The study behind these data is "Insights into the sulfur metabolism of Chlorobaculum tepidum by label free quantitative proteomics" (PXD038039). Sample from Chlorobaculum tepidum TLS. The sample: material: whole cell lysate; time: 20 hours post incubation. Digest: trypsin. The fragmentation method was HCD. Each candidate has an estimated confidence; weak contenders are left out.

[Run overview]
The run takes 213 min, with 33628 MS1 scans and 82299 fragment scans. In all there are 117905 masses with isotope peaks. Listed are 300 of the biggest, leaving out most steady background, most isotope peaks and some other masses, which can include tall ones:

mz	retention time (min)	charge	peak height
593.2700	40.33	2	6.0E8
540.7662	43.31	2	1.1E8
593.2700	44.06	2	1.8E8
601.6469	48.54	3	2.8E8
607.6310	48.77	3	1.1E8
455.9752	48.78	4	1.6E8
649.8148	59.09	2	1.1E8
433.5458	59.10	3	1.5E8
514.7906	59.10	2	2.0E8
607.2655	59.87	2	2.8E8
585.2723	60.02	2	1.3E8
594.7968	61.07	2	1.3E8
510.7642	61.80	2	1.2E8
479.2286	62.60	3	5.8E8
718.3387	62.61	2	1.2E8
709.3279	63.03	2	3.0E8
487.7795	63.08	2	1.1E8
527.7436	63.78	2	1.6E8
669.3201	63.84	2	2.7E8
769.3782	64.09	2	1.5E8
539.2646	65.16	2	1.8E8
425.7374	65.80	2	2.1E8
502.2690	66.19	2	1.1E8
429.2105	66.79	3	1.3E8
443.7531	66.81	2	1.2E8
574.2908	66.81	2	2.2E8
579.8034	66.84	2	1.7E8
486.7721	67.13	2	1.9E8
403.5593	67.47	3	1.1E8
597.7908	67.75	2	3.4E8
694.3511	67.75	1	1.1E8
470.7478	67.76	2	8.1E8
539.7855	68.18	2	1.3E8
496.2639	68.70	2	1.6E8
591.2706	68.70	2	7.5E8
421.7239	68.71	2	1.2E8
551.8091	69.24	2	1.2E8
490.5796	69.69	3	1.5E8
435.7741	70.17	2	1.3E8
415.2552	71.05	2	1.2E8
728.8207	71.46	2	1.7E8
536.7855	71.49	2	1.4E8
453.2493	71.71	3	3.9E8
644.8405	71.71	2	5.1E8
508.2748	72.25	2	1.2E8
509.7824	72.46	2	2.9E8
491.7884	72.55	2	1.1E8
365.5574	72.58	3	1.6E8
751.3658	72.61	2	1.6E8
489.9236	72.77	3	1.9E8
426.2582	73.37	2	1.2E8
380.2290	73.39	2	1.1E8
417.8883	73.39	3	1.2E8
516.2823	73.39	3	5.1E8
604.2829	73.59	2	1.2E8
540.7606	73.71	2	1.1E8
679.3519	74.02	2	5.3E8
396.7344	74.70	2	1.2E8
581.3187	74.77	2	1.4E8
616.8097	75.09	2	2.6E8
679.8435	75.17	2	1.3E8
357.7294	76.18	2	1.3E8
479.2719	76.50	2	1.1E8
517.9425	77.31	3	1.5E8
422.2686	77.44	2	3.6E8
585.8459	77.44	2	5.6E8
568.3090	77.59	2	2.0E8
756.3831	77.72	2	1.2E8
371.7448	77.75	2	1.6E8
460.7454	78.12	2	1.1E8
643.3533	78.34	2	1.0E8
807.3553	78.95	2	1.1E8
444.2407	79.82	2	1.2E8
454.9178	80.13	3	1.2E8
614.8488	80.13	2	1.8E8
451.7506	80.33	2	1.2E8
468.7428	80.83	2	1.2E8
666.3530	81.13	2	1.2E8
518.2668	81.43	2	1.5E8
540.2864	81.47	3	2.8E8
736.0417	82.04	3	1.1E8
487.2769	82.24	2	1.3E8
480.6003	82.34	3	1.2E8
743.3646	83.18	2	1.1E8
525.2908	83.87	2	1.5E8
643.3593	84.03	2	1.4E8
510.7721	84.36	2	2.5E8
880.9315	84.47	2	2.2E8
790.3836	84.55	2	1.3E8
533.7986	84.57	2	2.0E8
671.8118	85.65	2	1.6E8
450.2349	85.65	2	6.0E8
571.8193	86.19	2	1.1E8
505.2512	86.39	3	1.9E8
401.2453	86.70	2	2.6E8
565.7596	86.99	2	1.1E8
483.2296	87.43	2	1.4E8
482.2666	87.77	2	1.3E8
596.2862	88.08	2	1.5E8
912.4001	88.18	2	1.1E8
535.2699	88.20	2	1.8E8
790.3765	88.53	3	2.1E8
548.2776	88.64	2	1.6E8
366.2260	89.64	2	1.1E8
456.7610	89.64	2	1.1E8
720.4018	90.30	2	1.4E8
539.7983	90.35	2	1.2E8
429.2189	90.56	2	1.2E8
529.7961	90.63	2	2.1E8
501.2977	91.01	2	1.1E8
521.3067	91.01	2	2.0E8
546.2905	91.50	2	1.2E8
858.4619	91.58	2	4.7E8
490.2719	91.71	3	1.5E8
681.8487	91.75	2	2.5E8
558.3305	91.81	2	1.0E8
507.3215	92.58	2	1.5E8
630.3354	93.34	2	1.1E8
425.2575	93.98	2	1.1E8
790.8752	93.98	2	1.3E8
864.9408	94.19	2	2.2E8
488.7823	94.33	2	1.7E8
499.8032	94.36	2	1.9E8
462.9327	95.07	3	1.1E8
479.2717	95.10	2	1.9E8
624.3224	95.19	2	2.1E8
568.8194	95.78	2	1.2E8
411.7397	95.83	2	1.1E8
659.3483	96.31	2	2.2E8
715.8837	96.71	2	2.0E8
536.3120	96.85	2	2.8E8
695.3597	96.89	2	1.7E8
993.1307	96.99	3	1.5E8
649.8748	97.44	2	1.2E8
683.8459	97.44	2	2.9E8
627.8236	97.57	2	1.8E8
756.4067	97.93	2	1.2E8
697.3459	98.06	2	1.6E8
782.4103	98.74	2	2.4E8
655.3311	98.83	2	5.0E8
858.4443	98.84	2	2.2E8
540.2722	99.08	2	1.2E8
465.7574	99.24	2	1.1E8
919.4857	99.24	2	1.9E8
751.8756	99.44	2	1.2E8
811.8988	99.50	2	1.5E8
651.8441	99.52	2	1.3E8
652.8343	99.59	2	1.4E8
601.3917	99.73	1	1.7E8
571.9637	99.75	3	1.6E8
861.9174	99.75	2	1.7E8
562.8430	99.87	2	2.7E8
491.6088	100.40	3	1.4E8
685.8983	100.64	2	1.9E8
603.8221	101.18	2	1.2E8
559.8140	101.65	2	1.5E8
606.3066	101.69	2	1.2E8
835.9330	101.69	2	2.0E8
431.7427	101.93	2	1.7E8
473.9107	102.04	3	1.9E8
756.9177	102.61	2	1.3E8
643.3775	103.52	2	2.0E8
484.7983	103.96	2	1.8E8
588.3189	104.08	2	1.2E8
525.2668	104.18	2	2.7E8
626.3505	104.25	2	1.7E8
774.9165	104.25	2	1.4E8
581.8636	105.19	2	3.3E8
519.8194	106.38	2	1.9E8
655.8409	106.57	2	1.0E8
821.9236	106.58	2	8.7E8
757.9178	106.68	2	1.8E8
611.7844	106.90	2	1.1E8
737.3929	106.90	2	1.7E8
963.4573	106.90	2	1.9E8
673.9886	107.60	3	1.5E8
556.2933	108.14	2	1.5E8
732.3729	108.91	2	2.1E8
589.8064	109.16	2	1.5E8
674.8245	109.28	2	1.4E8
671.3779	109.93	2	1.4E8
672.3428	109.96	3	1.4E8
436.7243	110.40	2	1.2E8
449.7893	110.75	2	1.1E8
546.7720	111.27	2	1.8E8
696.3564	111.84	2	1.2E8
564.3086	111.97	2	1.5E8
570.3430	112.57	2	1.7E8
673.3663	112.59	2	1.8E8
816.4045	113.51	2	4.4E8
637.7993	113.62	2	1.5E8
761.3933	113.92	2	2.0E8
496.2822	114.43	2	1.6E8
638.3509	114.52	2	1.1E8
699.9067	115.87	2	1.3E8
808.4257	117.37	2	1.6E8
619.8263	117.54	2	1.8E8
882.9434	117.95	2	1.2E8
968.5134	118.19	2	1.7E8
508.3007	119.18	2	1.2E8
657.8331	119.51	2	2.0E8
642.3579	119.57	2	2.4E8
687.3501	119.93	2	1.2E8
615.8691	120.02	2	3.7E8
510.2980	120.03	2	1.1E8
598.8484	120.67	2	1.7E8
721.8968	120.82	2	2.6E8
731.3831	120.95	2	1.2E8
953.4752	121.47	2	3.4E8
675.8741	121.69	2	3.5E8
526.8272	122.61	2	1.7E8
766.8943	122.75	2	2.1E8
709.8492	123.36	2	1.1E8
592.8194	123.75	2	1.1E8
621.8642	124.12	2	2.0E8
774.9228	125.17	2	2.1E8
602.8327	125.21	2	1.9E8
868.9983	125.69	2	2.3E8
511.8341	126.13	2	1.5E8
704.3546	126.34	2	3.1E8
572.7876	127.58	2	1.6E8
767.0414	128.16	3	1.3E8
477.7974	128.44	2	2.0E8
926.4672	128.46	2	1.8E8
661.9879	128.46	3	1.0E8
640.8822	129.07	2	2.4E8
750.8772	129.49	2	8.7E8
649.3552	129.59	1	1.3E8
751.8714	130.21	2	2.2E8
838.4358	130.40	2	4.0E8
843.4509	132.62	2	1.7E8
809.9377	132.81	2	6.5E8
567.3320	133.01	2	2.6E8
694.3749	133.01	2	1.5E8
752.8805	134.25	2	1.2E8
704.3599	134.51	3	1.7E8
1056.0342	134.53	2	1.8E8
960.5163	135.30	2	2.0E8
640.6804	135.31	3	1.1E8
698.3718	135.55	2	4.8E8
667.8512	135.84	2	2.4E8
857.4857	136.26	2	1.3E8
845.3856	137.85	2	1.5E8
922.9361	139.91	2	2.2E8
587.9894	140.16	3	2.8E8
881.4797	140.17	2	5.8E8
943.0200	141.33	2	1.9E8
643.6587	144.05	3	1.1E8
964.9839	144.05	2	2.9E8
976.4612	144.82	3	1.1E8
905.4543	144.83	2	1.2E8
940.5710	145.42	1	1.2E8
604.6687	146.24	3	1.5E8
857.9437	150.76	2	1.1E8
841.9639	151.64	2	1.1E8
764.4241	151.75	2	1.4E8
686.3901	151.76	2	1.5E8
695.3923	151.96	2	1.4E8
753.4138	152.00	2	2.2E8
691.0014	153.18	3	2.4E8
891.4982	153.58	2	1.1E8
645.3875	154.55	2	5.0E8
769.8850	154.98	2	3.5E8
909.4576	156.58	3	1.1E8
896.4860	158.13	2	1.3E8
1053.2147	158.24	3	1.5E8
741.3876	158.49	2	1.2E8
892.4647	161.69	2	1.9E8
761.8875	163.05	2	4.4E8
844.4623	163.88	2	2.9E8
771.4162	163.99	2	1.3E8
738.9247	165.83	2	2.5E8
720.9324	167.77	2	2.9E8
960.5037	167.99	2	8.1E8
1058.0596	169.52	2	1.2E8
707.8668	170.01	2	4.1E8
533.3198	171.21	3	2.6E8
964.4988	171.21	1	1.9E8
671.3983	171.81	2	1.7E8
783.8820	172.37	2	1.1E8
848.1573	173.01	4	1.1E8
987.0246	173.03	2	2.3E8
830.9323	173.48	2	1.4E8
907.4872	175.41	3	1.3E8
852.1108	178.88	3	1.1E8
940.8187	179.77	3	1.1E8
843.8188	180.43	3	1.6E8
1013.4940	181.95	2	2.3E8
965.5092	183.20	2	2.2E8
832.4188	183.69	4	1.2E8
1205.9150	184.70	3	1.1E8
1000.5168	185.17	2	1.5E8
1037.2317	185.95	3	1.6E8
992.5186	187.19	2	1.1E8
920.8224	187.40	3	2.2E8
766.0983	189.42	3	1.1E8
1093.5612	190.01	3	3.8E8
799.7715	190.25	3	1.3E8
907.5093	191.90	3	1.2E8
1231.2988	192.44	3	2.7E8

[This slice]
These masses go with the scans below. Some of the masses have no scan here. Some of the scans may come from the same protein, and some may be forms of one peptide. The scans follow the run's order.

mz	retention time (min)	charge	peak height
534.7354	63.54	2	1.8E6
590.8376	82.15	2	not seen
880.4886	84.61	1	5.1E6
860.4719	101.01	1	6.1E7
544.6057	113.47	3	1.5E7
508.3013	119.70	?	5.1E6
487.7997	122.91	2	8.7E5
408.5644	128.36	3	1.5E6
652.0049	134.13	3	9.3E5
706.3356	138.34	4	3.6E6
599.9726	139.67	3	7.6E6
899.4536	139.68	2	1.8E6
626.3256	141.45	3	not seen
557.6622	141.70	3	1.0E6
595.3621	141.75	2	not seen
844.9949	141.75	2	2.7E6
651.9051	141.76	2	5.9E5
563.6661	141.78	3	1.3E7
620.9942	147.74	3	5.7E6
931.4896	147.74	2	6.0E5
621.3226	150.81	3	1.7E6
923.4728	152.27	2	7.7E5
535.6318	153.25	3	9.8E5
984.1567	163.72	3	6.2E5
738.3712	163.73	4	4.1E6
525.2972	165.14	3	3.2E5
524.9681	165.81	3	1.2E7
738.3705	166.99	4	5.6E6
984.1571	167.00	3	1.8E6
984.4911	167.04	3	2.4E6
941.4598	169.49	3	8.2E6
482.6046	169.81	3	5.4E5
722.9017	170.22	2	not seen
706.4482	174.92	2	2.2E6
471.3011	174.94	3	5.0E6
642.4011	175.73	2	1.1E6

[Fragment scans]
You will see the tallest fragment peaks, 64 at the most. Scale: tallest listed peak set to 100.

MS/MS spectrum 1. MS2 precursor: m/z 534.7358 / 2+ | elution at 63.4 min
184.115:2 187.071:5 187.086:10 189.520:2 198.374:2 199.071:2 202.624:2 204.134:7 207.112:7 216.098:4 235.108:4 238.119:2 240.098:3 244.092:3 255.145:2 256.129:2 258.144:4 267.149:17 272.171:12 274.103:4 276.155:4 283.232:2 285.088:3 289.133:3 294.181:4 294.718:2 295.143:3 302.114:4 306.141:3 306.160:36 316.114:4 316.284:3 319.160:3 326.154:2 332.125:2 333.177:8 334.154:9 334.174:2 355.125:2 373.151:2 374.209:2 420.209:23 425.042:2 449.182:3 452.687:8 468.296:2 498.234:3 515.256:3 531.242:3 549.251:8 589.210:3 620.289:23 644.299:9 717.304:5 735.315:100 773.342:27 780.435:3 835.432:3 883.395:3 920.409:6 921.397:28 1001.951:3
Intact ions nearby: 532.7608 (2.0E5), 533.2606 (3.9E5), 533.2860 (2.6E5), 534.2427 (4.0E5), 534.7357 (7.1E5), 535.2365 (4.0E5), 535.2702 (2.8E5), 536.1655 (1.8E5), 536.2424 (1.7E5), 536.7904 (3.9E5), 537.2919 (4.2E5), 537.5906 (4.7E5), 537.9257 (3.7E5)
Sequence: FWDAESGEK
Confidence: high, 99%
Fragment annotation: 276.155 is y2, 333.177 is y3, 420.209 is y4, 549.251 is y5, 620.289 is y6, 735.315 is y7, 921.397 is y8, 334.154 is b2, 449.182 is b3, 258.144 is y2-H2O, 531.242 is y5-H2O, 717.304 is y7-H2O, 452.687 is y8-NH3 2+, 306.160 is a2, 187.071 is internal-DA, 274.103 is internal-ESG, 302.114 is internal-WD, 316.114 is internal-DAE, 373.151 is internal-WDA
Probable co-eluting peptide: FFEENEPR [z=2] - 272.171 is y2, 295.143 is b2, 515.256 is y4, 644.299 is y5, 773.342 is y6, 920.409 is y7

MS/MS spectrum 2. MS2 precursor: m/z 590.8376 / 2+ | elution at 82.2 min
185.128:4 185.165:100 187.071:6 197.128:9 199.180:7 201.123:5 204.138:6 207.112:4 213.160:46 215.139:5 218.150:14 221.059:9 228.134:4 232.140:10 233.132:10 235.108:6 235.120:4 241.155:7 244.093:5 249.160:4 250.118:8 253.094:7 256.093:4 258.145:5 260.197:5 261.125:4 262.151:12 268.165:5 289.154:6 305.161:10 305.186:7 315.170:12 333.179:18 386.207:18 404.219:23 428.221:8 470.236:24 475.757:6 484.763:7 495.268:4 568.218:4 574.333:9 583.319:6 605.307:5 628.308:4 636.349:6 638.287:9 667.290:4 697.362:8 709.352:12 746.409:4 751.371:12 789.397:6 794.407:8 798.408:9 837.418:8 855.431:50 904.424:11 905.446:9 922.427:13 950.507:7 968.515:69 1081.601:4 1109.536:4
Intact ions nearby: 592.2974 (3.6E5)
Sequence: (ac)-NKVTLLHEGK
Confidence: medium, 70%
Next best: NK(ac)VTLLHEGK (very low, 20%)
Fragment annotation under the best match: 204.138 is y2, 333.179 is y3, 470.236 is y4, 583.319 is y5, 315.170 is y3-H2O

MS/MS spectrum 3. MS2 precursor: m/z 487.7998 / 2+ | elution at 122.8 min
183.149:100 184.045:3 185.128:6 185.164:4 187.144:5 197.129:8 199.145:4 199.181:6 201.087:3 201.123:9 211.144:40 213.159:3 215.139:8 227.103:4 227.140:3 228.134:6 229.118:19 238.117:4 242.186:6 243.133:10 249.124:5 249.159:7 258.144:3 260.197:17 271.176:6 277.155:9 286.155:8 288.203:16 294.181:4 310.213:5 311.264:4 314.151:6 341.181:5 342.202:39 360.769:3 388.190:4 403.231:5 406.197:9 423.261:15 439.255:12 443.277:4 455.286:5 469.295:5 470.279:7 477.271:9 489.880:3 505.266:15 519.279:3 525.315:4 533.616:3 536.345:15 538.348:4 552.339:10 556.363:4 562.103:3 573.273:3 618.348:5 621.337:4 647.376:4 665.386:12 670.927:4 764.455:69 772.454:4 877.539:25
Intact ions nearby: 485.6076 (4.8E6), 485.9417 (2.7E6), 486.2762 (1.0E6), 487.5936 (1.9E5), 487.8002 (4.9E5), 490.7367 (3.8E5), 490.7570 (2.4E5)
Sequence: PIVELYLK
Confidence: high, 99%
Fragment annotation: 260.197 is y2, 423.261 is y3, 536.345 is y4, 665.386 is y5, 764.455 is y6, 877.539 is y7, 211.144 is b2, 310.213 is b3, 439.255 is b4, 552.339 is b5, 242.186 is y2-H2O, 647.376 is y5-H2O, 183.149 is a2, 185.164 is internal-IV-CO, 201.123 is internal-VE-CO, 213.159 is internal-IV, 215.139 is internal-EL-CO, 229.118 is internal-VE, 243.133 is internal-EL, 249.159 is internal-LY-CO, 277.155 is internal-LY, 342.202 is internal-IVE, 388.190 is internal-ELY-H2O, 406.197 is internal-ELY, 455.286 is internal-IVEL, 505.266 is internal-VELY, 519.279 is internal-ELYL

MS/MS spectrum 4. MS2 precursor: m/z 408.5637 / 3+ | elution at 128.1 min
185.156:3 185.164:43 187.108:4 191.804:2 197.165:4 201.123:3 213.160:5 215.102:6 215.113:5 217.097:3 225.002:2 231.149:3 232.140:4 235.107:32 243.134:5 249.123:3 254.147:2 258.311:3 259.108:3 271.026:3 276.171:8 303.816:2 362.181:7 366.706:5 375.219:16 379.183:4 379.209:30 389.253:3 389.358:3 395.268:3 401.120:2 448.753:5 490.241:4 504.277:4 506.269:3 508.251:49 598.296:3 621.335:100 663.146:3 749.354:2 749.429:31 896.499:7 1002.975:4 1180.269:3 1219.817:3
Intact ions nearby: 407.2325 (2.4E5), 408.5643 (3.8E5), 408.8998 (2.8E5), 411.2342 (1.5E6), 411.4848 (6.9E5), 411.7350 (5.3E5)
Sequence: LVDFKLEFGR
Confidence: high, 99%
Fragment annotation: 232.140 is y2, 379.209 is y3, 508.251 is y4, 621.335 is y5, 749.429 is y6, 375.219 is y6 2+, 896.499 is y7, 448.753 is y7 2+, 506.269 is y8 2+, 213.160 is b2, 215.113 is y2-NH3, 362.181 is y3-NH3, 490.241 is y4-H2O, 366.706 is y6-NH3 2+, 185.164 is a2, 187.108 is internal-VD-CO, 215.102 is internal-VD, 243.134 is internal-LE, 276.171 is internal-FK, 389.253 is internal-FKL

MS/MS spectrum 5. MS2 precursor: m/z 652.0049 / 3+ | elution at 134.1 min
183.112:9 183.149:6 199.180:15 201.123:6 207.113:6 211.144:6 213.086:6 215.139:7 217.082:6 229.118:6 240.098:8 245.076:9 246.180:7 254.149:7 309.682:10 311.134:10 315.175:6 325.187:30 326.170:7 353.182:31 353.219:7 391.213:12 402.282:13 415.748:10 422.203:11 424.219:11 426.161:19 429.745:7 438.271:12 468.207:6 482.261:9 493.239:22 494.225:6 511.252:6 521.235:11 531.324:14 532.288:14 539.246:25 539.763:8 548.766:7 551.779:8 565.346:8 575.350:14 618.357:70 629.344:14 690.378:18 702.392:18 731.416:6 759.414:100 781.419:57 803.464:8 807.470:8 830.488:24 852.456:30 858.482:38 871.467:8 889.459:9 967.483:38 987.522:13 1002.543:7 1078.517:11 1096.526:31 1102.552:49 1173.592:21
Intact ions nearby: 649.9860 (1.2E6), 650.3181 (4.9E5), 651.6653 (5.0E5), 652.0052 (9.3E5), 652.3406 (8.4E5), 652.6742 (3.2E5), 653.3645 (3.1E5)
Sequence: FRLDLGGVEDAYSEVKR
Confidence: high, 99%
Fragment annotation: 402.282 is y3, 531.324 is y4, 618.357 is y5, 309.682 is y5 2+, 781.419 is y6, 391.213 is y6 2+, 852.456 is y7, 967.483 is y8, 1096.526 is y9, 548.766 is y9 2+, 532.288 is b4, 702.392 is b6, 759.414 is b7, 858.482 is b8, 429.745 is b8 2+, 987.522 is b9, 1102.552 is b10, 551.779 is b10 2+, 1173.592 is b11, 1078.517 is y9-H2O, 539.763 is y9-H2O 2+, 731.416 is a7, 830.488 is a8, 201.123 is internal-LD-CO, 217.082 is internal-SE, 229.118 is internal-LD, 245.076 is internal-ED

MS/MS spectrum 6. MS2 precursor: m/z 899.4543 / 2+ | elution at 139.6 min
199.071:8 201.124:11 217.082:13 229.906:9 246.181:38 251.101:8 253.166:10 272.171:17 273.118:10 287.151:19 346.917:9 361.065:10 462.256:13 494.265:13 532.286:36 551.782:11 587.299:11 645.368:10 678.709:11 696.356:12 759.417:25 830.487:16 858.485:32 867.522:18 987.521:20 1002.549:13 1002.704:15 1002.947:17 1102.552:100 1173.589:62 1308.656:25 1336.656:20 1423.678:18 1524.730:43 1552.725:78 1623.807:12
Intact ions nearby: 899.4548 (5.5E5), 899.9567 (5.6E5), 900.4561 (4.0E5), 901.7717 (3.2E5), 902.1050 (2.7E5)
Relative to scan 5, this peptide measures about 156.10 Da lighter. The peaks in common include scan 5's b4, b7, b8, b9, b10, b10 2+ and b11. Moved by the same mass: that scan's y3 to 246.181 (y2 here), y5 to 462.256 (y4 here), y7 to 696.356 (y6 here).
Sequence: FRLDLGGVEDAYSEVK
Confidence: high, 99%
Fragment annotation: 246.181 is y2, 462.256 is y4, 696.356 is y6, 532.286 is b4, 645.368 is b5, 759.417 is b7, 858.485 is b8, 987.521 is b9, 494.265 is b9 2+, 1102.552 is b10, 551.782 is b10 2+, 1173.589 is b11, 587.299 is b11 2+, 1336.656 is b12, 1423.678 is b13, 1552.725 is b14, 287.151 is b2-NH3, 830.487 is a8, 1308.656 is a12, 1524.730 is a14, 199.071 is internal-SE-H2O, 217.082 is internal-SE, 251.101 is internal-YS

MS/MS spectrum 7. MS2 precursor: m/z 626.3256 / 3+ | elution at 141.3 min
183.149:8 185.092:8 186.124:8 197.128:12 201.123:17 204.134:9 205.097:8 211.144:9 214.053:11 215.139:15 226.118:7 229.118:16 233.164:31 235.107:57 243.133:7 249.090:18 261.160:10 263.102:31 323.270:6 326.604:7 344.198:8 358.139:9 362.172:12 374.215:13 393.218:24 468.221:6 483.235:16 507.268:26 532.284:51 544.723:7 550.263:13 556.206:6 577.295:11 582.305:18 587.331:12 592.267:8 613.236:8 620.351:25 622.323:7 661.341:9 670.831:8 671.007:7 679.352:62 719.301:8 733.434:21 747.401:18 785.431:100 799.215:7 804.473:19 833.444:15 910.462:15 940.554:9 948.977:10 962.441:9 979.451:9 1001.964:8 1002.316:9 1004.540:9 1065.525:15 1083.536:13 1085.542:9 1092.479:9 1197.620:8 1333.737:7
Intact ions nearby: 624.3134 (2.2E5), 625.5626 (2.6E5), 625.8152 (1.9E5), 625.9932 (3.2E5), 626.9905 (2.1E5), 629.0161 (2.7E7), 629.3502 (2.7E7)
Sequence: LFTM(ox)LGENGIPTHFVGK
Confidence: fairly high, 90%
Fragment annotation: 204.134 is y2, 587.331 is y5, 785.431 is y7, 393.218 is y7 2+, 261.160 is b2, 622.323 is b5, 679.352 is b6, 979.451 is b9, 186.124 is y2-H2O, 344.198 is b3-H2O, 661.341 is b6-H2O, 233.164 is a2, 362.172 is internal-TM(ox)L, 483.235 is internal-PTHF, 582.305 is internal-PTHFV
Probable co-eluting peptide: KLIEEGYYSIFGTAGAR [z=3] - 374.215 is y4, 532.284 is y6, 833.444 is b7, 1083.536 is b9

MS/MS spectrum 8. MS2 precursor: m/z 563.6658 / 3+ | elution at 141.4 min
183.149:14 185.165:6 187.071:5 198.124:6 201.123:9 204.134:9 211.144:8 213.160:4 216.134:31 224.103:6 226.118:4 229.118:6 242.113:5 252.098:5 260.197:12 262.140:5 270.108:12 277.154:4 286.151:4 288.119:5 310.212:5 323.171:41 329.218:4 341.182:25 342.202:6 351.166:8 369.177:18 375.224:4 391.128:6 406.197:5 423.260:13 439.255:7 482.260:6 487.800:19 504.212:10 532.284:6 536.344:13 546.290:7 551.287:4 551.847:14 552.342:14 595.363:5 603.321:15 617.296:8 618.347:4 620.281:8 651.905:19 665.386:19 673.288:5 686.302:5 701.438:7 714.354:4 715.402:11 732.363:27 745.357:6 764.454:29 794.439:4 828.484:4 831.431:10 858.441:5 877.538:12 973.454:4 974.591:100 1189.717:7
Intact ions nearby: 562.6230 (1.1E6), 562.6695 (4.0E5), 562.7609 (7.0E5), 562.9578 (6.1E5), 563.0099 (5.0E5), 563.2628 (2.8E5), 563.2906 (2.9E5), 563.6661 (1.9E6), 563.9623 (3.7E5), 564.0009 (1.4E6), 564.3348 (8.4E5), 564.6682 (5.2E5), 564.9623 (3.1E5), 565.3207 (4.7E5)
Against scan 3, this peptide measures about 714.39 Da heavier. The peaks in common include scan 3's y2, y3, y4, y5, y6 and y7.
Sequence: EGTVLSKPIVELYLK
Confidence: high, 99%
Fragment annotation: 260.197 is y2, 423.260 is y3, 536.344 is y4, 665.386 is y5, 764.454 is y6, 877.538 is y7, 974.591 is y8, 487.800 is y8 2+, 551.847 is y9 2+, 1189.717 is y10, 595.363 is y10 2+, 651.905 is y11 2+, 701.438 is y12 2+, 187.071 is b2, 288.119 is b3, 715.402 is b7, 270.108 is b3-H2O, 369.177 is b4-H2O, 482.260 is b5-H2O, 794.439 is b8-H2O, 183.149 is internal-PI-CO, 185.165 is internal-VL-CO, 198.124 is internal-SK-H2O, 201.123 is internal-TV, 211.144 is internal-PI, 213.160 is internal-VL, 216.134 is internal-SK, 229.118 is internal-VE, 277.154 is internal-LY, 310.212 is internal-PIV, 329.218 is internal-LSK, 342.202 is internal-IVE, 406.197 is internal-ELY, 439.255 is internal-PIVE, 552.342 is internal-PIVEL

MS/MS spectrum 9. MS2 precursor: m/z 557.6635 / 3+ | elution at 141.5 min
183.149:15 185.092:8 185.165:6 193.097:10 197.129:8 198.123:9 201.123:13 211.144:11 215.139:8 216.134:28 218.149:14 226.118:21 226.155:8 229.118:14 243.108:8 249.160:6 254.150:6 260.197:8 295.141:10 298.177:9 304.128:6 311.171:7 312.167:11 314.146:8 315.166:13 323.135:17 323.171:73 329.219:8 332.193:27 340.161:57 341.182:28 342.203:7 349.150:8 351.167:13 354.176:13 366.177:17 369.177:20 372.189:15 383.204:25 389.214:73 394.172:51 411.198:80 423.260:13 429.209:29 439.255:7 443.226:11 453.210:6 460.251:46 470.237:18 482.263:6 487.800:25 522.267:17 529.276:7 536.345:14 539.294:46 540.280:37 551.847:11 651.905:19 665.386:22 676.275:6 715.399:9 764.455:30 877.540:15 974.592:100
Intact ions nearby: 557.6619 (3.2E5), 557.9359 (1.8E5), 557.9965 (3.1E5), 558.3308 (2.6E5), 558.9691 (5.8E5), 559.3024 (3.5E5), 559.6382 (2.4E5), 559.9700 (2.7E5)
Compared with scan 8, this peptide measures about 18.01 Da lighter. Shared peaks include that scan's y4, y5, y6, y7, y8, y8 2+, y9 2+ and y11 2+.
Sequence: (pyro)-EGTVLSKPIVELYLK
Confidence: medium, 70%
Next best: another sequence or form (very low, 30%)
Fragment annotation: 260.197 is y2, 423.260 is y3, 536.345 is y4, 665.386 is y5, 764.455 is y6, 877.540 is y7, 974.592 is y8, 487.800 is y8 2+, 551.847 is y9 2+, 651.905 is y11 2+, 369.177 is b4, 482.263 is b5, 351.167 is b4-H2O, 389.214 is b8-NH3 2+, 341.182 is a4, 329.219 is internal-LSK, 342.203 is internal-IVE, 439.255 is internal-PIVE, 715.399 is internal-PIVELY

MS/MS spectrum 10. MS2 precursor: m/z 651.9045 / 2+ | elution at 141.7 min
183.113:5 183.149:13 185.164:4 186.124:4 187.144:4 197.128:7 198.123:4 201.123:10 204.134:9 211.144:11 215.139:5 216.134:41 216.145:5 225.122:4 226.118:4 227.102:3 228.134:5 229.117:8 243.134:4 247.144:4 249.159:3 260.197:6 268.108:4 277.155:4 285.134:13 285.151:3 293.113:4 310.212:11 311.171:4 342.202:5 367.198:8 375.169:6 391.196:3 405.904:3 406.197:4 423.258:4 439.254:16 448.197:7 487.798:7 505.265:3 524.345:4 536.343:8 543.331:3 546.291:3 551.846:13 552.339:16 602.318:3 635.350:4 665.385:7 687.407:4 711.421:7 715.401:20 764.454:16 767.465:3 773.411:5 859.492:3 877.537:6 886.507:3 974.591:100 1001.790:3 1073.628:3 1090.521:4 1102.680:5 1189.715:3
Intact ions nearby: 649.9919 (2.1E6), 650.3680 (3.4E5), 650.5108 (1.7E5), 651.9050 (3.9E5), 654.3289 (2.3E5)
Compared with scan 3, this peptide measures about 328.21 Da heavier. Recurring here: scan 3's y2, y3, y4, y5, y6 and y7. Shifted by that mass: that scan's b4 to 767.465 (b7 here).
Sequence: LSKPIVELYLK
Confidence: high, 99%
Fragment annotation: 260.197 is y2, 423.258 is y3, 536.343 is y4, 665.385 is y5, 764.454 is y6, 877.537 is y7, 974.591 is y8, 487.798 is y8 2+, 1102.680 is y9, 551.846 is y9 2+, 1189.715 is y10, 201.123 is b2, 767.465 is b7, 543.331 is y9-NH3 2+, 183.113 is b2-H2O, 310.212 is internal-PIV, 342.202 is internal-IVE, 406.197 is internal-ELY, 439.254 is internal-PIVE, 505.265 is internal-VELY, 552.339 is internal-PIVEL, 715.401 is internal-PIVELY

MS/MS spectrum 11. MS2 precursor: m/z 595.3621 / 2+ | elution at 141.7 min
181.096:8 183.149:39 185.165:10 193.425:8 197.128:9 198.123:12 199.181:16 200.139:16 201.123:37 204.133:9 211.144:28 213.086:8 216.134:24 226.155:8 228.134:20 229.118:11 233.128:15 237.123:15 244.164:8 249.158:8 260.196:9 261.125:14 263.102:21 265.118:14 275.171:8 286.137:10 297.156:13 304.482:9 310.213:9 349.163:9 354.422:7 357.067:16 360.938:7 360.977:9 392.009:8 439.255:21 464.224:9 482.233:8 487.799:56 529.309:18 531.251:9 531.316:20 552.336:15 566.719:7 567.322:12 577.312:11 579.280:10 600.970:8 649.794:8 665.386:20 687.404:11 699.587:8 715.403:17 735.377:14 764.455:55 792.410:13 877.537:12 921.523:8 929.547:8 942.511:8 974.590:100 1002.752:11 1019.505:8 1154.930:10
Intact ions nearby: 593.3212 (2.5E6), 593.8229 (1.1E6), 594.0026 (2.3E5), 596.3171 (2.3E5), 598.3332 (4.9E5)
Against scan 10, this peptide measures about 113.08 Da lighter. Shared peaks include scan 10's y2, y5, y6, y7, y8 and y8 2+.
Sequence: SKPIVELYLK
Confidence: high, 99%
Fragment annotation: 260.196 is y2, 665.386 is y5, 764.455 is y6, 877.537 is y7, 974.590 is y8, 487.799 is y8 2+, 216.134 is b2, 198.123 is b2-H2O, 310.213 is internal-PIV, 439.255 is internal-PIVE, 552.336 is internal-PIVEL, 715.403 is internal-PIVELY

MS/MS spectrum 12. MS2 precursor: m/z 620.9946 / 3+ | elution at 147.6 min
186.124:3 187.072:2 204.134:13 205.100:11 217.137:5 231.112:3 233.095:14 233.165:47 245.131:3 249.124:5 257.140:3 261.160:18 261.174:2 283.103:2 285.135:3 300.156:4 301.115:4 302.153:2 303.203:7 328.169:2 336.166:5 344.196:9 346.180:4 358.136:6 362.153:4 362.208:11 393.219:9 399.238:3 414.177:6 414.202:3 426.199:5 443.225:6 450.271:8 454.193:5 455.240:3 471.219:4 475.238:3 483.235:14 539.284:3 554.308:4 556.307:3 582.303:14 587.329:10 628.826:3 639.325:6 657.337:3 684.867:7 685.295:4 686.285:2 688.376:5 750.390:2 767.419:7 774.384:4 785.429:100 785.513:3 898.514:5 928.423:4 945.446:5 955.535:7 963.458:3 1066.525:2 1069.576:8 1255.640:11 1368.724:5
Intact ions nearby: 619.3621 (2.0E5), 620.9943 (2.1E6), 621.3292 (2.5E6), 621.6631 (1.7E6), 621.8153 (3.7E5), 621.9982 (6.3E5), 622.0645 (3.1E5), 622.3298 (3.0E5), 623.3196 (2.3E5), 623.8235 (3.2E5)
Compared with scan 7, this peptide measures about 15.99 Da lighter. Shared peaks include scan 7's b2, y2, y5, y7 and y7 2+. Moved by the same mass: scan 7's b9 to 963.458.
Sequence: LFTMLGENGIPTHFVGK
Confidence: high, 99%
Fragment annotation: 204.134 is y2, 303.203 is y3, 450.271 is y4, 587.329 is y5, 688.376 is y6, 785.429 is y7, 393.219 is y7 2+, 898.514 is y8, 955.535 is y9, 1069.576 is y10, 1255.640 is y12, 1368.724 is y13, 684.867 is y13 2+, 750.390 is y14 2+, 261.160 is b2, 362.208 is b3, 963.458 is b9, 186.124 is y2-H2O, 767.419 is y7-H2O, 344.196 is b3-H2O, 475.238 is b4-H2O, 774.384 is b7-H2O, 945.446 is b9-H2O, 233.165 is a2, 187.072 is internal-GE, 205.100 is internal-TM-CO, 217.137 is internal-ML-CO, 231.112 is internal-FT-H2O, 233.095 is internal-TM, 245.131 is internal-ML, 249.124 is internal-FT, 257.140 is internal-HF-CO, 283.103 is internal-GEN-H2O, 285.135 is internal-HF, 300.156 is internal-LGE, 301.115 is internal-GEN, 302.153 is internal-MLG, 328.169 is internal-TML-H2O, 336.166 is internal-PTH, 346.180 is internal-TML, 358.136 is internal-GENG, 483.235 is internal-PTHF, 582.303 is internal-PTHFV, 639.325 is internal-PTHFVG

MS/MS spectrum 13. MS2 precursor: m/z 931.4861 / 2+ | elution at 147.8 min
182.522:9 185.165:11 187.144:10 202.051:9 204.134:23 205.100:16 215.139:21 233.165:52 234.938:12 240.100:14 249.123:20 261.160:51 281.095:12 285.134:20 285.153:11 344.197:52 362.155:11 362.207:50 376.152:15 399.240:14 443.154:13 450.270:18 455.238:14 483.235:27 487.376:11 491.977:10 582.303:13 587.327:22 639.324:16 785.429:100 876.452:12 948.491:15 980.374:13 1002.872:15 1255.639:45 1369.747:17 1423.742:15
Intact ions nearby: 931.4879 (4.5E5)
Sequence: LFTMLGENGIPTHFVGK via the M+1 peak
Confidence: fairly high, 90%
Fragment annotation: 204.134 is y2, 450.270 is y4, 587.327 is y5, 785.429 is y7, 1255.639 is y12, 261.160 is b2, 362.207 is b3, 344.197 is b3-H2O, 233.165 is a2, 249.123 is internal-FT, 285.134 is internal-HF, 285.153 is internal-NGI, 483.235 is internal-PTHF, 582.303 is internal-PTHFV, 639.324 is internal-PTHFVG

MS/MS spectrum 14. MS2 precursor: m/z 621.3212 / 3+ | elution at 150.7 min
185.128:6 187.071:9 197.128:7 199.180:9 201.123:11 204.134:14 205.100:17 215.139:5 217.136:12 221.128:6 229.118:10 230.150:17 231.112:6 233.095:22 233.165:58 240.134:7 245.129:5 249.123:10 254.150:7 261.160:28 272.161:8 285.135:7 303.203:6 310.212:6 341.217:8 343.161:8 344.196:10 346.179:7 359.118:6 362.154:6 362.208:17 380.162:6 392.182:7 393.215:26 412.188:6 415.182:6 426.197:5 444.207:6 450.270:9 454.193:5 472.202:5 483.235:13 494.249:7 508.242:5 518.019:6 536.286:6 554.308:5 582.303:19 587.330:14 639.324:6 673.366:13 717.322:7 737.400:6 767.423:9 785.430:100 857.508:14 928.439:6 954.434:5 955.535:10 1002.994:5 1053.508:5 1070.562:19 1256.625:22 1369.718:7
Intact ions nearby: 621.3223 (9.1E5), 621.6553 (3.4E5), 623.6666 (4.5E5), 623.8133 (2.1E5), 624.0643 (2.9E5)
Relative to scan 12, this peptide measures about 0.98 Da heavier. The peaks in common include scan 12's b3, y2, y3, y4, y5, y7, y7 2+ and y9. Moved by the same mass: that scan's y10 to 1070.562, y12 to 1256.625, y13 to 1369.718.
Sequence: LFTMLGEN(deam)GIPTHFVGK
Confidence: high, 99%
Fragment annotation: 204.134 is y2, 303.203 is y3, 450.270 is y4, 587.330 is y5, 785.430 is y7, 393.215 is y7 2+, 955.535 is y9, 1070.562 is y10, 1256.625 is y12, 1369.718 is y13, 261.160 is b2, 362.208 is b3, 767.423 is y7-H2O, 344.196 is b3-H2O, 233.165 is a2, 187.071 is internal-GE, 205.100 is internal-TM-CO, 217.136 is internal-ML-CO, 221.128 is internal-FT-CO, 231.112 is internal-FT-H2O, 233.095 is internal-TM, 245.129 is internal-ML, 249.123 is internal-FT, 285.135 is internal-HF, 346.179 is internal-TML, 359.118 is internal-GEN(deam)G, 362.154 is internal-FTM-H2O, 380.162 is internal-FTM, 415.182 is internal-LGEN(deam), 483.235 is internal-PTHF, 582.303 is internal-PTHFV, 639.324 is internal-PTHFVG

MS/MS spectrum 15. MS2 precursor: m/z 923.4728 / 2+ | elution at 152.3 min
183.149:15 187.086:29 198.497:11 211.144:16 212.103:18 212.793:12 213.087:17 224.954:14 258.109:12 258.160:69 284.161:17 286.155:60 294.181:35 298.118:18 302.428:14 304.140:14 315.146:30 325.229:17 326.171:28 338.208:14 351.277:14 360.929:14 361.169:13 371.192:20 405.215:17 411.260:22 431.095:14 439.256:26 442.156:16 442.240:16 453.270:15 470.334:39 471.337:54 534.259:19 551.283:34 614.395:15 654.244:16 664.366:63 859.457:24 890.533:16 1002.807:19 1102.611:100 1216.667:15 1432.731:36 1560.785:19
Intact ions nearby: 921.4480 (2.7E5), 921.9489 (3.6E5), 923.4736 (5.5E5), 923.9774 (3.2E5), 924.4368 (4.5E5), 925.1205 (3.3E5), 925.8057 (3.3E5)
Sequence: VWQTDNPDLIIQEFK
Confidence: high, 99%
Fragment annotation: 294.181 is y2, 551.283 is y4, 664.366 is y5, 890.533 is y7, 1102.611 is y9, 1216.667 is y10, 1432.731 is y12, 1560.785 is y13, 286.155 is b2, 405.215 is y3-H2O, 534.259 is y4-NH3, 258.160 is a2, 212.103 is internal-NP, 213.087 is internal-PD, 258.109 is internal-QE, 315.146 is internal-WQ, 326.171 is internal-PDL, 371.192 is internal-IQE, 439.256 is internal-PDLI, 442.156 is internal-DNPD

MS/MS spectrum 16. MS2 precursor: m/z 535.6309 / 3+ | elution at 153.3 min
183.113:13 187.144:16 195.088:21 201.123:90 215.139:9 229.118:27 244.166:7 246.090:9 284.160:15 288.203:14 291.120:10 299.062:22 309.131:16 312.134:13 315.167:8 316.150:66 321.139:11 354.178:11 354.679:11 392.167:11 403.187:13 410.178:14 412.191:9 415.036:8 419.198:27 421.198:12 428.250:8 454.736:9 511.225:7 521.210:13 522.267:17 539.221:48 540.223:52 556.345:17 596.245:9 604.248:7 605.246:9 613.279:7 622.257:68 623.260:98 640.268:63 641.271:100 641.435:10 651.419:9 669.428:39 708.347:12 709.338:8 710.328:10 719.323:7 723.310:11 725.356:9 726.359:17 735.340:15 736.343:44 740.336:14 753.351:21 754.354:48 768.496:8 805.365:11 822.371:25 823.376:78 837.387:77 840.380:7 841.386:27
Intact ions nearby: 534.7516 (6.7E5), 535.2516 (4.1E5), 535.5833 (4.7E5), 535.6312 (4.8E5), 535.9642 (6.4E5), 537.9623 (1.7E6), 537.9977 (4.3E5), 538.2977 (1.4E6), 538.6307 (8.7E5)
Sequence: KINSLLVPW(diox)FAER
Confidence: low, 40%
Next best: another sequence or form (low, 60%)
Fragment annotation: 522.267 is y4, 740.336 is y5, 837.387 is y6, 419.198 is y6 2+, 556.345 is b5, 669.428 is b6, 768.496 is b7, 723.310 is y5-NH3, 651.419 is b6-H2O, 641.435 is a6

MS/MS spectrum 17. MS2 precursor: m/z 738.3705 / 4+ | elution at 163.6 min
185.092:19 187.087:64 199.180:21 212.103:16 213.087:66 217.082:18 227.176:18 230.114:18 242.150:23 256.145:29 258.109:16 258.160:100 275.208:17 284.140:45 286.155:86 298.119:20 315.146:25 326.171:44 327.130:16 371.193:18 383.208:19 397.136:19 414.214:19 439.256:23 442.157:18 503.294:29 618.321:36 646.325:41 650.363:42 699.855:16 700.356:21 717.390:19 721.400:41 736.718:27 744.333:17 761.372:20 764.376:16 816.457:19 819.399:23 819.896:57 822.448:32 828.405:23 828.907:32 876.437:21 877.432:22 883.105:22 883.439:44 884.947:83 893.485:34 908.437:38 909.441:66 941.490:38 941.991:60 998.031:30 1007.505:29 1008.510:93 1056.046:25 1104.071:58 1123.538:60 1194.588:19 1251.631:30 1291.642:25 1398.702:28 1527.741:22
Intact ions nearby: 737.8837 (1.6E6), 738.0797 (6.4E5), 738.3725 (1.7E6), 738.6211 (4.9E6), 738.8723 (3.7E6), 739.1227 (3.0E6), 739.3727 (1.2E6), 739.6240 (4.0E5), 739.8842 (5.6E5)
Sequence: VWQTDNPDLIIQEFKDDATAFNNKK
Confidence: high, 99%
Fragment annotation: 275.208 is y2, 503.294 is y4, 650.363 is y5, 721.400 is y6, 822.448 is y7, 893.485 is y8, 1008.510 is y9, 1123.538 is y10, 1251.631 is y11, 1398.702 is y12, 699.855 is y12 2+, 1527.741 is y13, 764.376 is y13 2+, 828.405 is y14 2+, 884.947 is y15 2+, 941.490 is y16 2+, 998.031 is y17 2+, 1104.071 is y19 2+, 286.155 is b2, 414.214 is b3, 744.333 is b6, 819.399 is y14-H2O 2+, 819.896 is y14-NH3 2+, 876.437 is y15-NH3 2+, 258.160 is a2, 185.092 is internal-PD-CO, 199.180 is internal-LI-CO, 212.103 is internal-NP, 213.087 is internal-PD, 217.082 is internal-TD, 227.176 is internal-LI, 230.114 is internal-QT, 242.150 is internal-IQ, 258.109 is internal-QE, 315.146 is internal-WQ, 326.171 is internal-PDL, 327.130 is internal-DNP, 371.193 is internal-IQE, 439.256 is internal-PDLI, 442.157 is internal-DNPD, 700.356 is y12 2+ iso1, 828.907 is y14 2+ iso1, 941.991 is y16 2+ iso1

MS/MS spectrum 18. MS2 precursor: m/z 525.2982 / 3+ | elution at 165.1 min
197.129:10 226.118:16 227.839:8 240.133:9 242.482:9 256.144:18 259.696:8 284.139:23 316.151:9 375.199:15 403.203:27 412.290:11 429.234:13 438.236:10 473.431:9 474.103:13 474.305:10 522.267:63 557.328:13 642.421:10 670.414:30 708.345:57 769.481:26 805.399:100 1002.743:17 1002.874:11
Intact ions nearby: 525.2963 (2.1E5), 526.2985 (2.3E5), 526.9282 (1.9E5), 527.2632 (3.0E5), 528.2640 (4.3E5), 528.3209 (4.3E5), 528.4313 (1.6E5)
Sequence: KIN(deam)SLLVPWFAER
Confidence: fairly high, 90%
Fragment annotation: 375.199 is y3, 522.267 is y4, 708.345 is y5, 805.399 is y6, 403.203 is y6 2+, 557.328 is b5, 670.414 is b6, 769.481 is b7, 642.421 is a6, 197.129 is internal-VP, 256.144 is internal-PW-CO, 284.139 is internal-PW, 316.151 is internal-IN(deam)S, 429.234 is internal-IN(deam)SL

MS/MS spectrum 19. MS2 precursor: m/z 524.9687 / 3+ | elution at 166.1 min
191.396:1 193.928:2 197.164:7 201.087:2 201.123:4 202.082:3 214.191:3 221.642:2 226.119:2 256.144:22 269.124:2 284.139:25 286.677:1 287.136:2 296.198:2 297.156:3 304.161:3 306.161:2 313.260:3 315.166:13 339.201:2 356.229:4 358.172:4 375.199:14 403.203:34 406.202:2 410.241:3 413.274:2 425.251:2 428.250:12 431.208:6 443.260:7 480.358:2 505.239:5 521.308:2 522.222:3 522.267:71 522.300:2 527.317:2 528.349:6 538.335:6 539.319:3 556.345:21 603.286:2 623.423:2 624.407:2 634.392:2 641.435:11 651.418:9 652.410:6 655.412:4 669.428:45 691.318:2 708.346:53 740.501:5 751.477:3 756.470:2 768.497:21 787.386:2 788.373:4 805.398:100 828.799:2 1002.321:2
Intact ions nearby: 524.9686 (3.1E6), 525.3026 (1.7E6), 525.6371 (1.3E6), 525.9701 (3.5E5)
Relative to scan 18, this peptide measures about 0.99 Da lighter. Recurring here: scan 18's y3, y4, y5, y6 and y6 2+. Shifted by that mass: scan 18's b5 to 556.345, b6 to 669.428, b7 to 768.497.
Sequence: KINSLLVPWFAER
Confidence: high, 99%
Fragment annotation: 304.161 is y2, 375.199 is y3, 522.267 is y4, 708.346 is y5, 805.398 is y6, 403.203 is y6 2+, 356.229 is b3, 443.260 is b4, 556.345 is b5, 669.428 is b6, 768.497 is b7, 287.136 is y2-NH3, 358.172 is y3-NH3, 505.239 is y4-NH3, 691.318 is y5-NH3, 787.386 is y6-H2O, 788.373 is y6-NH3, 339.201 is b3-NH3, 425.251 is b4-H2O, 538.335 is b5-H2O, 539.319 is b5-NH3, 651.418 is b6-H2O, 751.477 is b7-NH3, 214.191 is a2, 528.349 is a5, 641.435 is a6, 740.501 is a7, 201.087 is internal-AE, 201.123 is internal-SL, 202.082 is internal-NS, 256.144 is internal-PW-CO, 284.139 is internal-PW, 297.156 is internal-INS-H2O, 315.166 is internal-INS, 413.274 is internal-SLLV, 428.250 is internal-INSL, 431.208 is internal-PWF

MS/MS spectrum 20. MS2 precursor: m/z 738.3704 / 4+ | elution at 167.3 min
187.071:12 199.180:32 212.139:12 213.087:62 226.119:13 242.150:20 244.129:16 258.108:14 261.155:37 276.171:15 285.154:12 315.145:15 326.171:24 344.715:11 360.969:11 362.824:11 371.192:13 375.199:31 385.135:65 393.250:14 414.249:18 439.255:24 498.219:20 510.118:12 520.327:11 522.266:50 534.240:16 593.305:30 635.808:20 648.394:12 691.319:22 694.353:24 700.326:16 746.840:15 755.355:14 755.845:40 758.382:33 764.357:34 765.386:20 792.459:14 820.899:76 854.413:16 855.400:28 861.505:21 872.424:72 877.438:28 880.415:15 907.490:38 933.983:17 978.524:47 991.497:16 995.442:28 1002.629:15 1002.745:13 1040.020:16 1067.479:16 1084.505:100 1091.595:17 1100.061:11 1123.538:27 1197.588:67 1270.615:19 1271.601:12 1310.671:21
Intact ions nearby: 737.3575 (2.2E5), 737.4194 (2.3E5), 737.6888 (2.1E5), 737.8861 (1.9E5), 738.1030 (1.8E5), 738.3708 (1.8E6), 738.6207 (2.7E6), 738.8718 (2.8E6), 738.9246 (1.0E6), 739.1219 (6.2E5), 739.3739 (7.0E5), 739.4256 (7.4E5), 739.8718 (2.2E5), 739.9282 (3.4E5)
Sequence: KVWQTDNPDLIIQEFKDDATAFNNK
Confidence: high, 99%
Fragment annotation: 261.155 is y2, 375.199 is y3, 522.266 is y4, 593.305 is y5, 694.353 is y6, 765.386 is y7, 880.415 is y8, 995.442 is y9, 1123.538 is y10, 1270.615 is y11, 635.808 is y11 2+, 700.326 is y12 2+, 764.357 is y13 2+, 820.899 is y14 2+, 877.438 is y15 2+, 933.983 is y16 2+, 991.497 is y17 2+, 1040.020 is y18 2+, 414.249 is b3, 758.382 is b6, 872.424 is b7, 1084.505 is b9, 1197.588 is b10, 1310.671 is b11, 244.129 is y2-NH3, 691.319 is y12-H2O 2+, 755.355 is y13-H2O 2+, 755.845 is y13-NH3 2+, 854.413 is b7-H2O, 855.400 is b7-NH3, 1067.479 is b9-NH3, 534.240 is b9-NH3 2+, 187.071 is internal-DA, 213.087 is internal-PD, 242.150 is internal-IQ, 258.108 is internal-QE, 276.171 is internal-FK, 315.145 is internal-WQ, 326.171 is internal-PDL, 371.192 is internal-IQE, 439.255 is internal-PDLI

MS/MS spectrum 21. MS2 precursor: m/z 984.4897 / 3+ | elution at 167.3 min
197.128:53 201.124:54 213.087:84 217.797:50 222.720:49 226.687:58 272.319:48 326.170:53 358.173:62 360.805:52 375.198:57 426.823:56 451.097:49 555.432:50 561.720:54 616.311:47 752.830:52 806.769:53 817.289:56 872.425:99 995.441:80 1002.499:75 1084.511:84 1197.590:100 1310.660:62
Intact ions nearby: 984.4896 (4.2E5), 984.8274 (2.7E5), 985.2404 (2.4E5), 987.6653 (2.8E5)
Sequence: KVWQTDNPDLIIQEFKDDATAFNNK via the M+1 peak
Confidence: fairly high, 90%
Fragment annotation: 375.198 is y3, 995.441 is y9, 872.425 is b7, 1084.511 is b9, 1197.590 is b10, 358.173 is y3-NH3, 326.170 is internal-PDL

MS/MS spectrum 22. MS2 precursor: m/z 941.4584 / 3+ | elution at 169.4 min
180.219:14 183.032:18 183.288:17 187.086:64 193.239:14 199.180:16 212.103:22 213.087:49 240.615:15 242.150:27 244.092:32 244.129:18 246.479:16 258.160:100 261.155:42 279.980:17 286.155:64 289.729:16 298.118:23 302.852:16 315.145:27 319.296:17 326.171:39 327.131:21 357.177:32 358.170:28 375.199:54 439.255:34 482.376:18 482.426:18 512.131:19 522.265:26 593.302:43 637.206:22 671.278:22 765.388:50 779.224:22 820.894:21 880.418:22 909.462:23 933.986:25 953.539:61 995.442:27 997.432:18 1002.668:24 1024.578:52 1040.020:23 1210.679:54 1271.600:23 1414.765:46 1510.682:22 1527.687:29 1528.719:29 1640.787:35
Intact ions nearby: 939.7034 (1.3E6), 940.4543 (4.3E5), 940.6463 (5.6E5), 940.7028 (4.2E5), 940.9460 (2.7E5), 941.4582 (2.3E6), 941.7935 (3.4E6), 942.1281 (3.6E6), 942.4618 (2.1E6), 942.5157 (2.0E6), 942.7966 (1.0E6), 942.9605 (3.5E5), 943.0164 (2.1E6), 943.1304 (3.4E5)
Relative to scan 20, this peptide measures about 128.10 Da lighter. Shared peaks include that scan's y4, y5, y7, y8, y9, y14 2+, y16 2+ and y18 2+. Shifted by that mass: scan 20's b3 to 286.155 (b2 here).
Sequence: VWQTDNPDLIIQEFKDDATAFNNK
Confidence: high, 99%
Fragment annotation: 261.155 is y2, 375.199 is y3, 522.265 is y4, 593.302 is y5, 765.388 is y7, 880.418 is y8, 995.442 is y9, 1527.687 is y13, 1640.787 is y14, 820.894 is y14 2+, 933.986 is y16 2+, 1040.020 is y18 2+, 286.155 is b2, 244.129 is y2-NH3, 358.170 is y3-NH3, 1510.682 is y13-NH3, 258.160 is a2, 326.171 is internal-PDL, 327.131 is internal-DNP, 439.255 is internal-PDLI

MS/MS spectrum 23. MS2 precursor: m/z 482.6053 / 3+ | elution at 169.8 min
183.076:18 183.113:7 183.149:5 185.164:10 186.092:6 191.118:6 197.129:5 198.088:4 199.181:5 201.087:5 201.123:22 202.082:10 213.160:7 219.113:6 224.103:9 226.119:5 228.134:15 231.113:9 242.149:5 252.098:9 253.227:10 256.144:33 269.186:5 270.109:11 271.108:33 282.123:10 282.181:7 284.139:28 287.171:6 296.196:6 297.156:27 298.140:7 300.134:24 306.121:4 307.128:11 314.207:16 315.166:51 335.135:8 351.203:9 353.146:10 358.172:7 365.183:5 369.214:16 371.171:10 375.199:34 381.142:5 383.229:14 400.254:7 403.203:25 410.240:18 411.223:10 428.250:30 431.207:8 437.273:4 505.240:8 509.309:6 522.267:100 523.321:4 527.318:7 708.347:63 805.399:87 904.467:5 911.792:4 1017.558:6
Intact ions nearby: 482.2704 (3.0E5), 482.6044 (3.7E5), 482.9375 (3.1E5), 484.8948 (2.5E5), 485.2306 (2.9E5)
Sequence: INSLLVPWFAER via the M+1 peak
Confidence: high, 99%
Fragment annotation: 375.199 is y3, 522.267 is y4, 708.347 is y5, 805.399 is y6, 403.203 is y6 2+, 904.467 is y7, 1017.558 is y8, 228.134 is b2, 315.166 is b3, 428.250 is b4, 358.172 is y3-NH3, 505.240 is y4-NH3, 297.156 is b3-H2O, 298.140 is b3-NH3, 410.240 is b4-H2O, 411.223 is b4-NH3, 523.321 is b5-H2O, 287.171 is a3, 400.254 is a4, 183.076 is internal-AE-H2O, 183.113 is internal-SL-H2O, 185.164 is internal-LV-CO, 191.118 is internal-FA-CO, 197.129 is internal-VP, 201.087 is internal-AE, 201.123 is internal-SL, 202.082 is internal-NS, 213.160 is internal-LV, 219.113 is internal-FA, 256.144 is internal-PW-CO, 284.139 is internal-PW, 296.196 is internal-SLL-H2O, 314.207 is internal-SLL, 431.207 is internal-PWF

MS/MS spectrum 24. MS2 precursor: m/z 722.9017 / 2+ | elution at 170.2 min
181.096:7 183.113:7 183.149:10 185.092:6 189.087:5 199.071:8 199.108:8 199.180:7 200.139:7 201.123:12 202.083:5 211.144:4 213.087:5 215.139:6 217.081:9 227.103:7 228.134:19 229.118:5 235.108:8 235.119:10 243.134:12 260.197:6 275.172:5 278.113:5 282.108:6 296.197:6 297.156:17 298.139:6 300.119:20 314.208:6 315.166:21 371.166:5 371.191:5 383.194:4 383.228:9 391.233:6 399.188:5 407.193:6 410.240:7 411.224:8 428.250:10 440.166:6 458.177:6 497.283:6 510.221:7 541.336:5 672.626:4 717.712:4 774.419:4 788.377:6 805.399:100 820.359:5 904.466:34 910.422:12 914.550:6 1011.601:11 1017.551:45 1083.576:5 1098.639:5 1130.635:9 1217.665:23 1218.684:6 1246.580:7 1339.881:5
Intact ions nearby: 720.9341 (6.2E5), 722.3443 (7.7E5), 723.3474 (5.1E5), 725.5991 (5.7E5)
Relative to scan 19, the neutral mass is about 128.10 Da lighter. Shared peaks include that scan's y6. Moved by the same mass: that scan's b3 to 228.134 (b2 here), b4 to 315.166 (b3 here), b5 to 428.250 (b4 here), b6 to 541.336 (b5 here).
Sequence: INSLLVPWFAER
Confidence: fairly high, 90%
Fragment annotation: 805.399 is y6, 904.466 is y7, 1017.551 is y8, 1130.635 is y9, 1217.665 is y10, 228.134 is b2, 315.166 is b3, 428.250 is b4, 541.336 is b5, 788.377 is y6-NH3, 297.156 is b3-H2O, 298.139 is b3-NH3, 410.240 is b4-H2O, 411.224 is b4-NH3, 200.139 is a2, 183.113 is internal-SL-H2O, 201.123 is internal-SL, 202.083 is internal-NS, 296.197 is internal-SLL-H2O, 314.208 is internal-SLL

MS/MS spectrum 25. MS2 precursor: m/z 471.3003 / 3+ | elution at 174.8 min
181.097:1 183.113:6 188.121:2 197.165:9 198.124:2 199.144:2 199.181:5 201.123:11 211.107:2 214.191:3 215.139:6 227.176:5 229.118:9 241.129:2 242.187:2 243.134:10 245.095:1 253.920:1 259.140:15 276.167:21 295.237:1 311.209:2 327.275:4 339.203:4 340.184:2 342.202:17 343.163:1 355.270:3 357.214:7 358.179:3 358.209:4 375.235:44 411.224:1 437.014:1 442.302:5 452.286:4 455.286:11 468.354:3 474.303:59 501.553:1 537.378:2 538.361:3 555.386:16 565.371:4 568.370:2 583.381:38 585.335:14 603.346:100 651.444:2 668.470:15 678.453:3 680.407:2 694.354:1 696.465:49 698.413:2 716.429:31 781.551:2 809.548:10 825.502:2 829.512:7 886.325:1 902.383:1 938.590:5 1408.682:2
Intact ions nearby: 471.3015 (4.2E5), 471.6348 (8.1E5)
Sequence: KLDILLIEVVTR
Confidence: high, 99%
Fragment annotation: 276.167 is y2, 375.235 is y3, 188.121 is y3 2+, 474.303 is y4, 603.346 is y5, 716.429 is y6, 829.512 is y7, 242.187 is b2, 357.214 is b3, 583.381 is b5, 696.465 is b6, 809.548 is b7, 938.590 is b8, 259.140 is y2-NH3, 358.209 is y3-NH3, 585.335 is y5-H2O, 698.413 is y6-H2O, 339.203 is b3-H2O, 340.184 is b3-NH3, 452.286 is b4-H2O, 565.371 is b5-H2O, 678.453 is b6-H2O, 214.191 is a2, 555.386 is a5, 668.470 is a6, 781.551 is a7, 183.113 is internal-VT-H2O, 199.144 is internal-VV, 199.181 is internal-IL-CO, 201.123 is internal-VT, 215.139 is internal-IE-CO, 227.176 is internal-IL, 229.118 is internal-LD, 243.134 is internal-IE, 342.202 is internal-LDI, 455.286 is internal-LDIL

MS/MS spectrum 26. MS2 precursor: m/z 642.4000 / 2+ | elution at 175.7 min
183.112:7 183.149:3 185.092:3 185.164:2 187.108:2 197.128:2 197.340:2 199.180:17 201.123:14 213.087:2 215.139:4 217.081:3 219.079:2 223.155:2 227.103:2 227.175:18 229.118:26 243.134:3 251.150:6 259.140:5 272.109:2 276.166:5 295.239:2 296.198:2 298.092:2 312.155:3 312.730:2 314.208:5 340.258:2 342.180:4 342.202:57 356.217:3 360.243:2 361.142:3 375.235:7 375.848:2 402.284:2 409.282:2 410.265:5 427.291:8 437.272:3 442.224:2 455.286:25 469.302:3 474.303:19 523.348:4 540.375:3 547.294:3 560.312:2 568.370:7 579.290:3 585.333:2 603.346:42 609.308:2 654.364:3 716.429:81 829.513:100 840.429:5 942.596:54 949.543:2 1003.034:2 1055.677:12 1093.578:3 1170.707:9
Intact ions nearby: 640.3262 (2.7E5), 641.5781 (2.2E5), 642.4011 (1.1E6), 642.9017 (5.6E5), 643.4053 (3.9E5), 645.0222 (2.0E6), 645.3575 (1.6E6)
Against scan 25, the neutral mass is about 128.09 Da lighter. The peaks in common include scan 25's y2, y3, y4, y5, y6 and y7. Shifted by that mass: that scan's b3 to 229.118 (b2 here), b5 to 455.286 (b4 here), b6 to 568.370 (b5 here).
Sequence: LDILLIEVVTR
Confidence: high, 99%
Fragment annotation: 276.166 is y2, 375.235 is y3, 474.303 is y4, 603.346 is y5, 716.429 is y6, 829.513 is y7, 942.596 is y8, 1055.677 is y9, 1170.707 is y10, 229.118 is b2, 342.202 is b3, 455.286 is b4, 568.370 is b5, 259.140 is y2-NH3, 585.333 is y5-H2O, 437.272 is b4-H2O, 201.123 is a2, 314.208 is a3, 427.291 is a4, 540.375 is a5, 199.180 is internal-IL-CO, 215.139 is internal-IE-CO, 227.175 is internal-IL, 243.134 is internal-IE, 340.258 is internal-ILL, 356.217 is internal-LIE, 469.302 is internal-LLIE

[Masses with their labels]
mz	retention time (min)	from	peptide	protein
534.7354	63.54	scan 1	FWDAESGEK	purC
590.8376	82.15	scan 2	(ac)-NKVTLLHEGK (site uncertain)	purC
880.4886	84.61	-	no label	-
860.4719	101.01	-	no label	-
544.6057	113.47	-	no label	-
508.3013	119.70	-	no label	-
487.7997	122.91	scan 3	PIVELYLK	purC
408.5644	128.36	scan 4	LVDFKLEFGR	purC
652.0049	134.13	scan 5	FRLDLGGVEDAYSEVKR	purC
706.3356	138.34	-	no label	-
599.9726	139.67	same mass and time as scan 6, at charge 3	FRLDLGGVEDAYSEVK	purC
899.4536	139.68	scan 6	FRLDLGGVEDAYSEVK	purC
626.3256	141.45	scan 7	LFTM(ox)LGENGIPTHFVGK	purC
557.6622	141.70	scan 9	(pyro)-EGTVLSKPIVELYLK (uncertain)	purC, if the peptide is right
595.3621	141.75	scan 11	SKPIVELYLK	purC
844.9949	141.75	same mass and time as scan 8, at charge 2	EGTVLSKPIVELYLK	purC
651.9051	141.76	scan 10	LSKPIVELYLK	purC
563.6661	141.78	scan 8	EGTVLSKPIVELYLK	purC
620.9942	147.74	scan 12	LFTMLGENGIPTHFVGK	purC
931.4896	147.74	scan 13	LFTMLGENGIPTHFVGK via the M+1 peak	purC
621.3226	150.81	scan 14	LFTMLGEN(deam)GIPTHFVGK	purC
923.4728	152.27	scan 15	VWQTDNPDLIIQEFK	purC
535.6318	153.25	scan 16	KINSLLVPW(diox)FAER (only a guess)	purC, if the peptide is right
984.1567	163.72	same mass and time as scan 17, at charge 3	VWQTDNPDLIIQEFKDDATAFNNKK	purC
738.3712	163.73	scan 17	VWQTDNPDLIIQEFKDDATAFNNKK	purC
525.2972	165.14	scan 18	KIN(deam)SLLVPWFAER	purC
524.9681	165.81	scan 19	KINSLLVPWFAER	purC
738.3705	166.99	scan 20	KVWQTDNPDLIIQEFKDDATAFNNK	purC
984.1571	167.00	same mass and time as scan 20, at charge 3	KVWQTDNPDLIIQEFKDDATAFNNK	purC
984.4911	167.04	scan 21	KVWQTDNPDLIIQEFKDDATAFNNK via the M+1 peak	purC
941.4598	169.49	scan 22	VWQTDNPDLIIQEFKDDATAFNNK	purC
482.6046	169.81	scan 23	INSLLVPWFAER via the M+1 peak	purC
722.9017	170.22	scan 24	INSLLVPWFAER	purC
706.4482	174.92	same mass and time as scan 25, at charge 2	KLDILLIEVVTR	purC
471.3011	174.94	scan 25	KLDILLIEVVTR	purC
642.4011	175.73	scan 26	LDILLIEVVTR	purC

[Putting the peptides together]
- Scans 1, 2, 3, 4, 5, 6, 7, 8, 10, 11, 12, 13, 14, 15, 17, 18, 19, 20, 21, 22, 23, 24, 25 and 26: 18 peptides of Phosphoribosylaminoimidazole-succinocarboxamide synthase (purC, Q8KDT4). These scans cover residues 2-11, 14-39, 57-73, 83-94, 109-123, 157-169, 173-182, 200-208 and 214-230 of its 235 residues. Scans 9 and 16 may belong here too.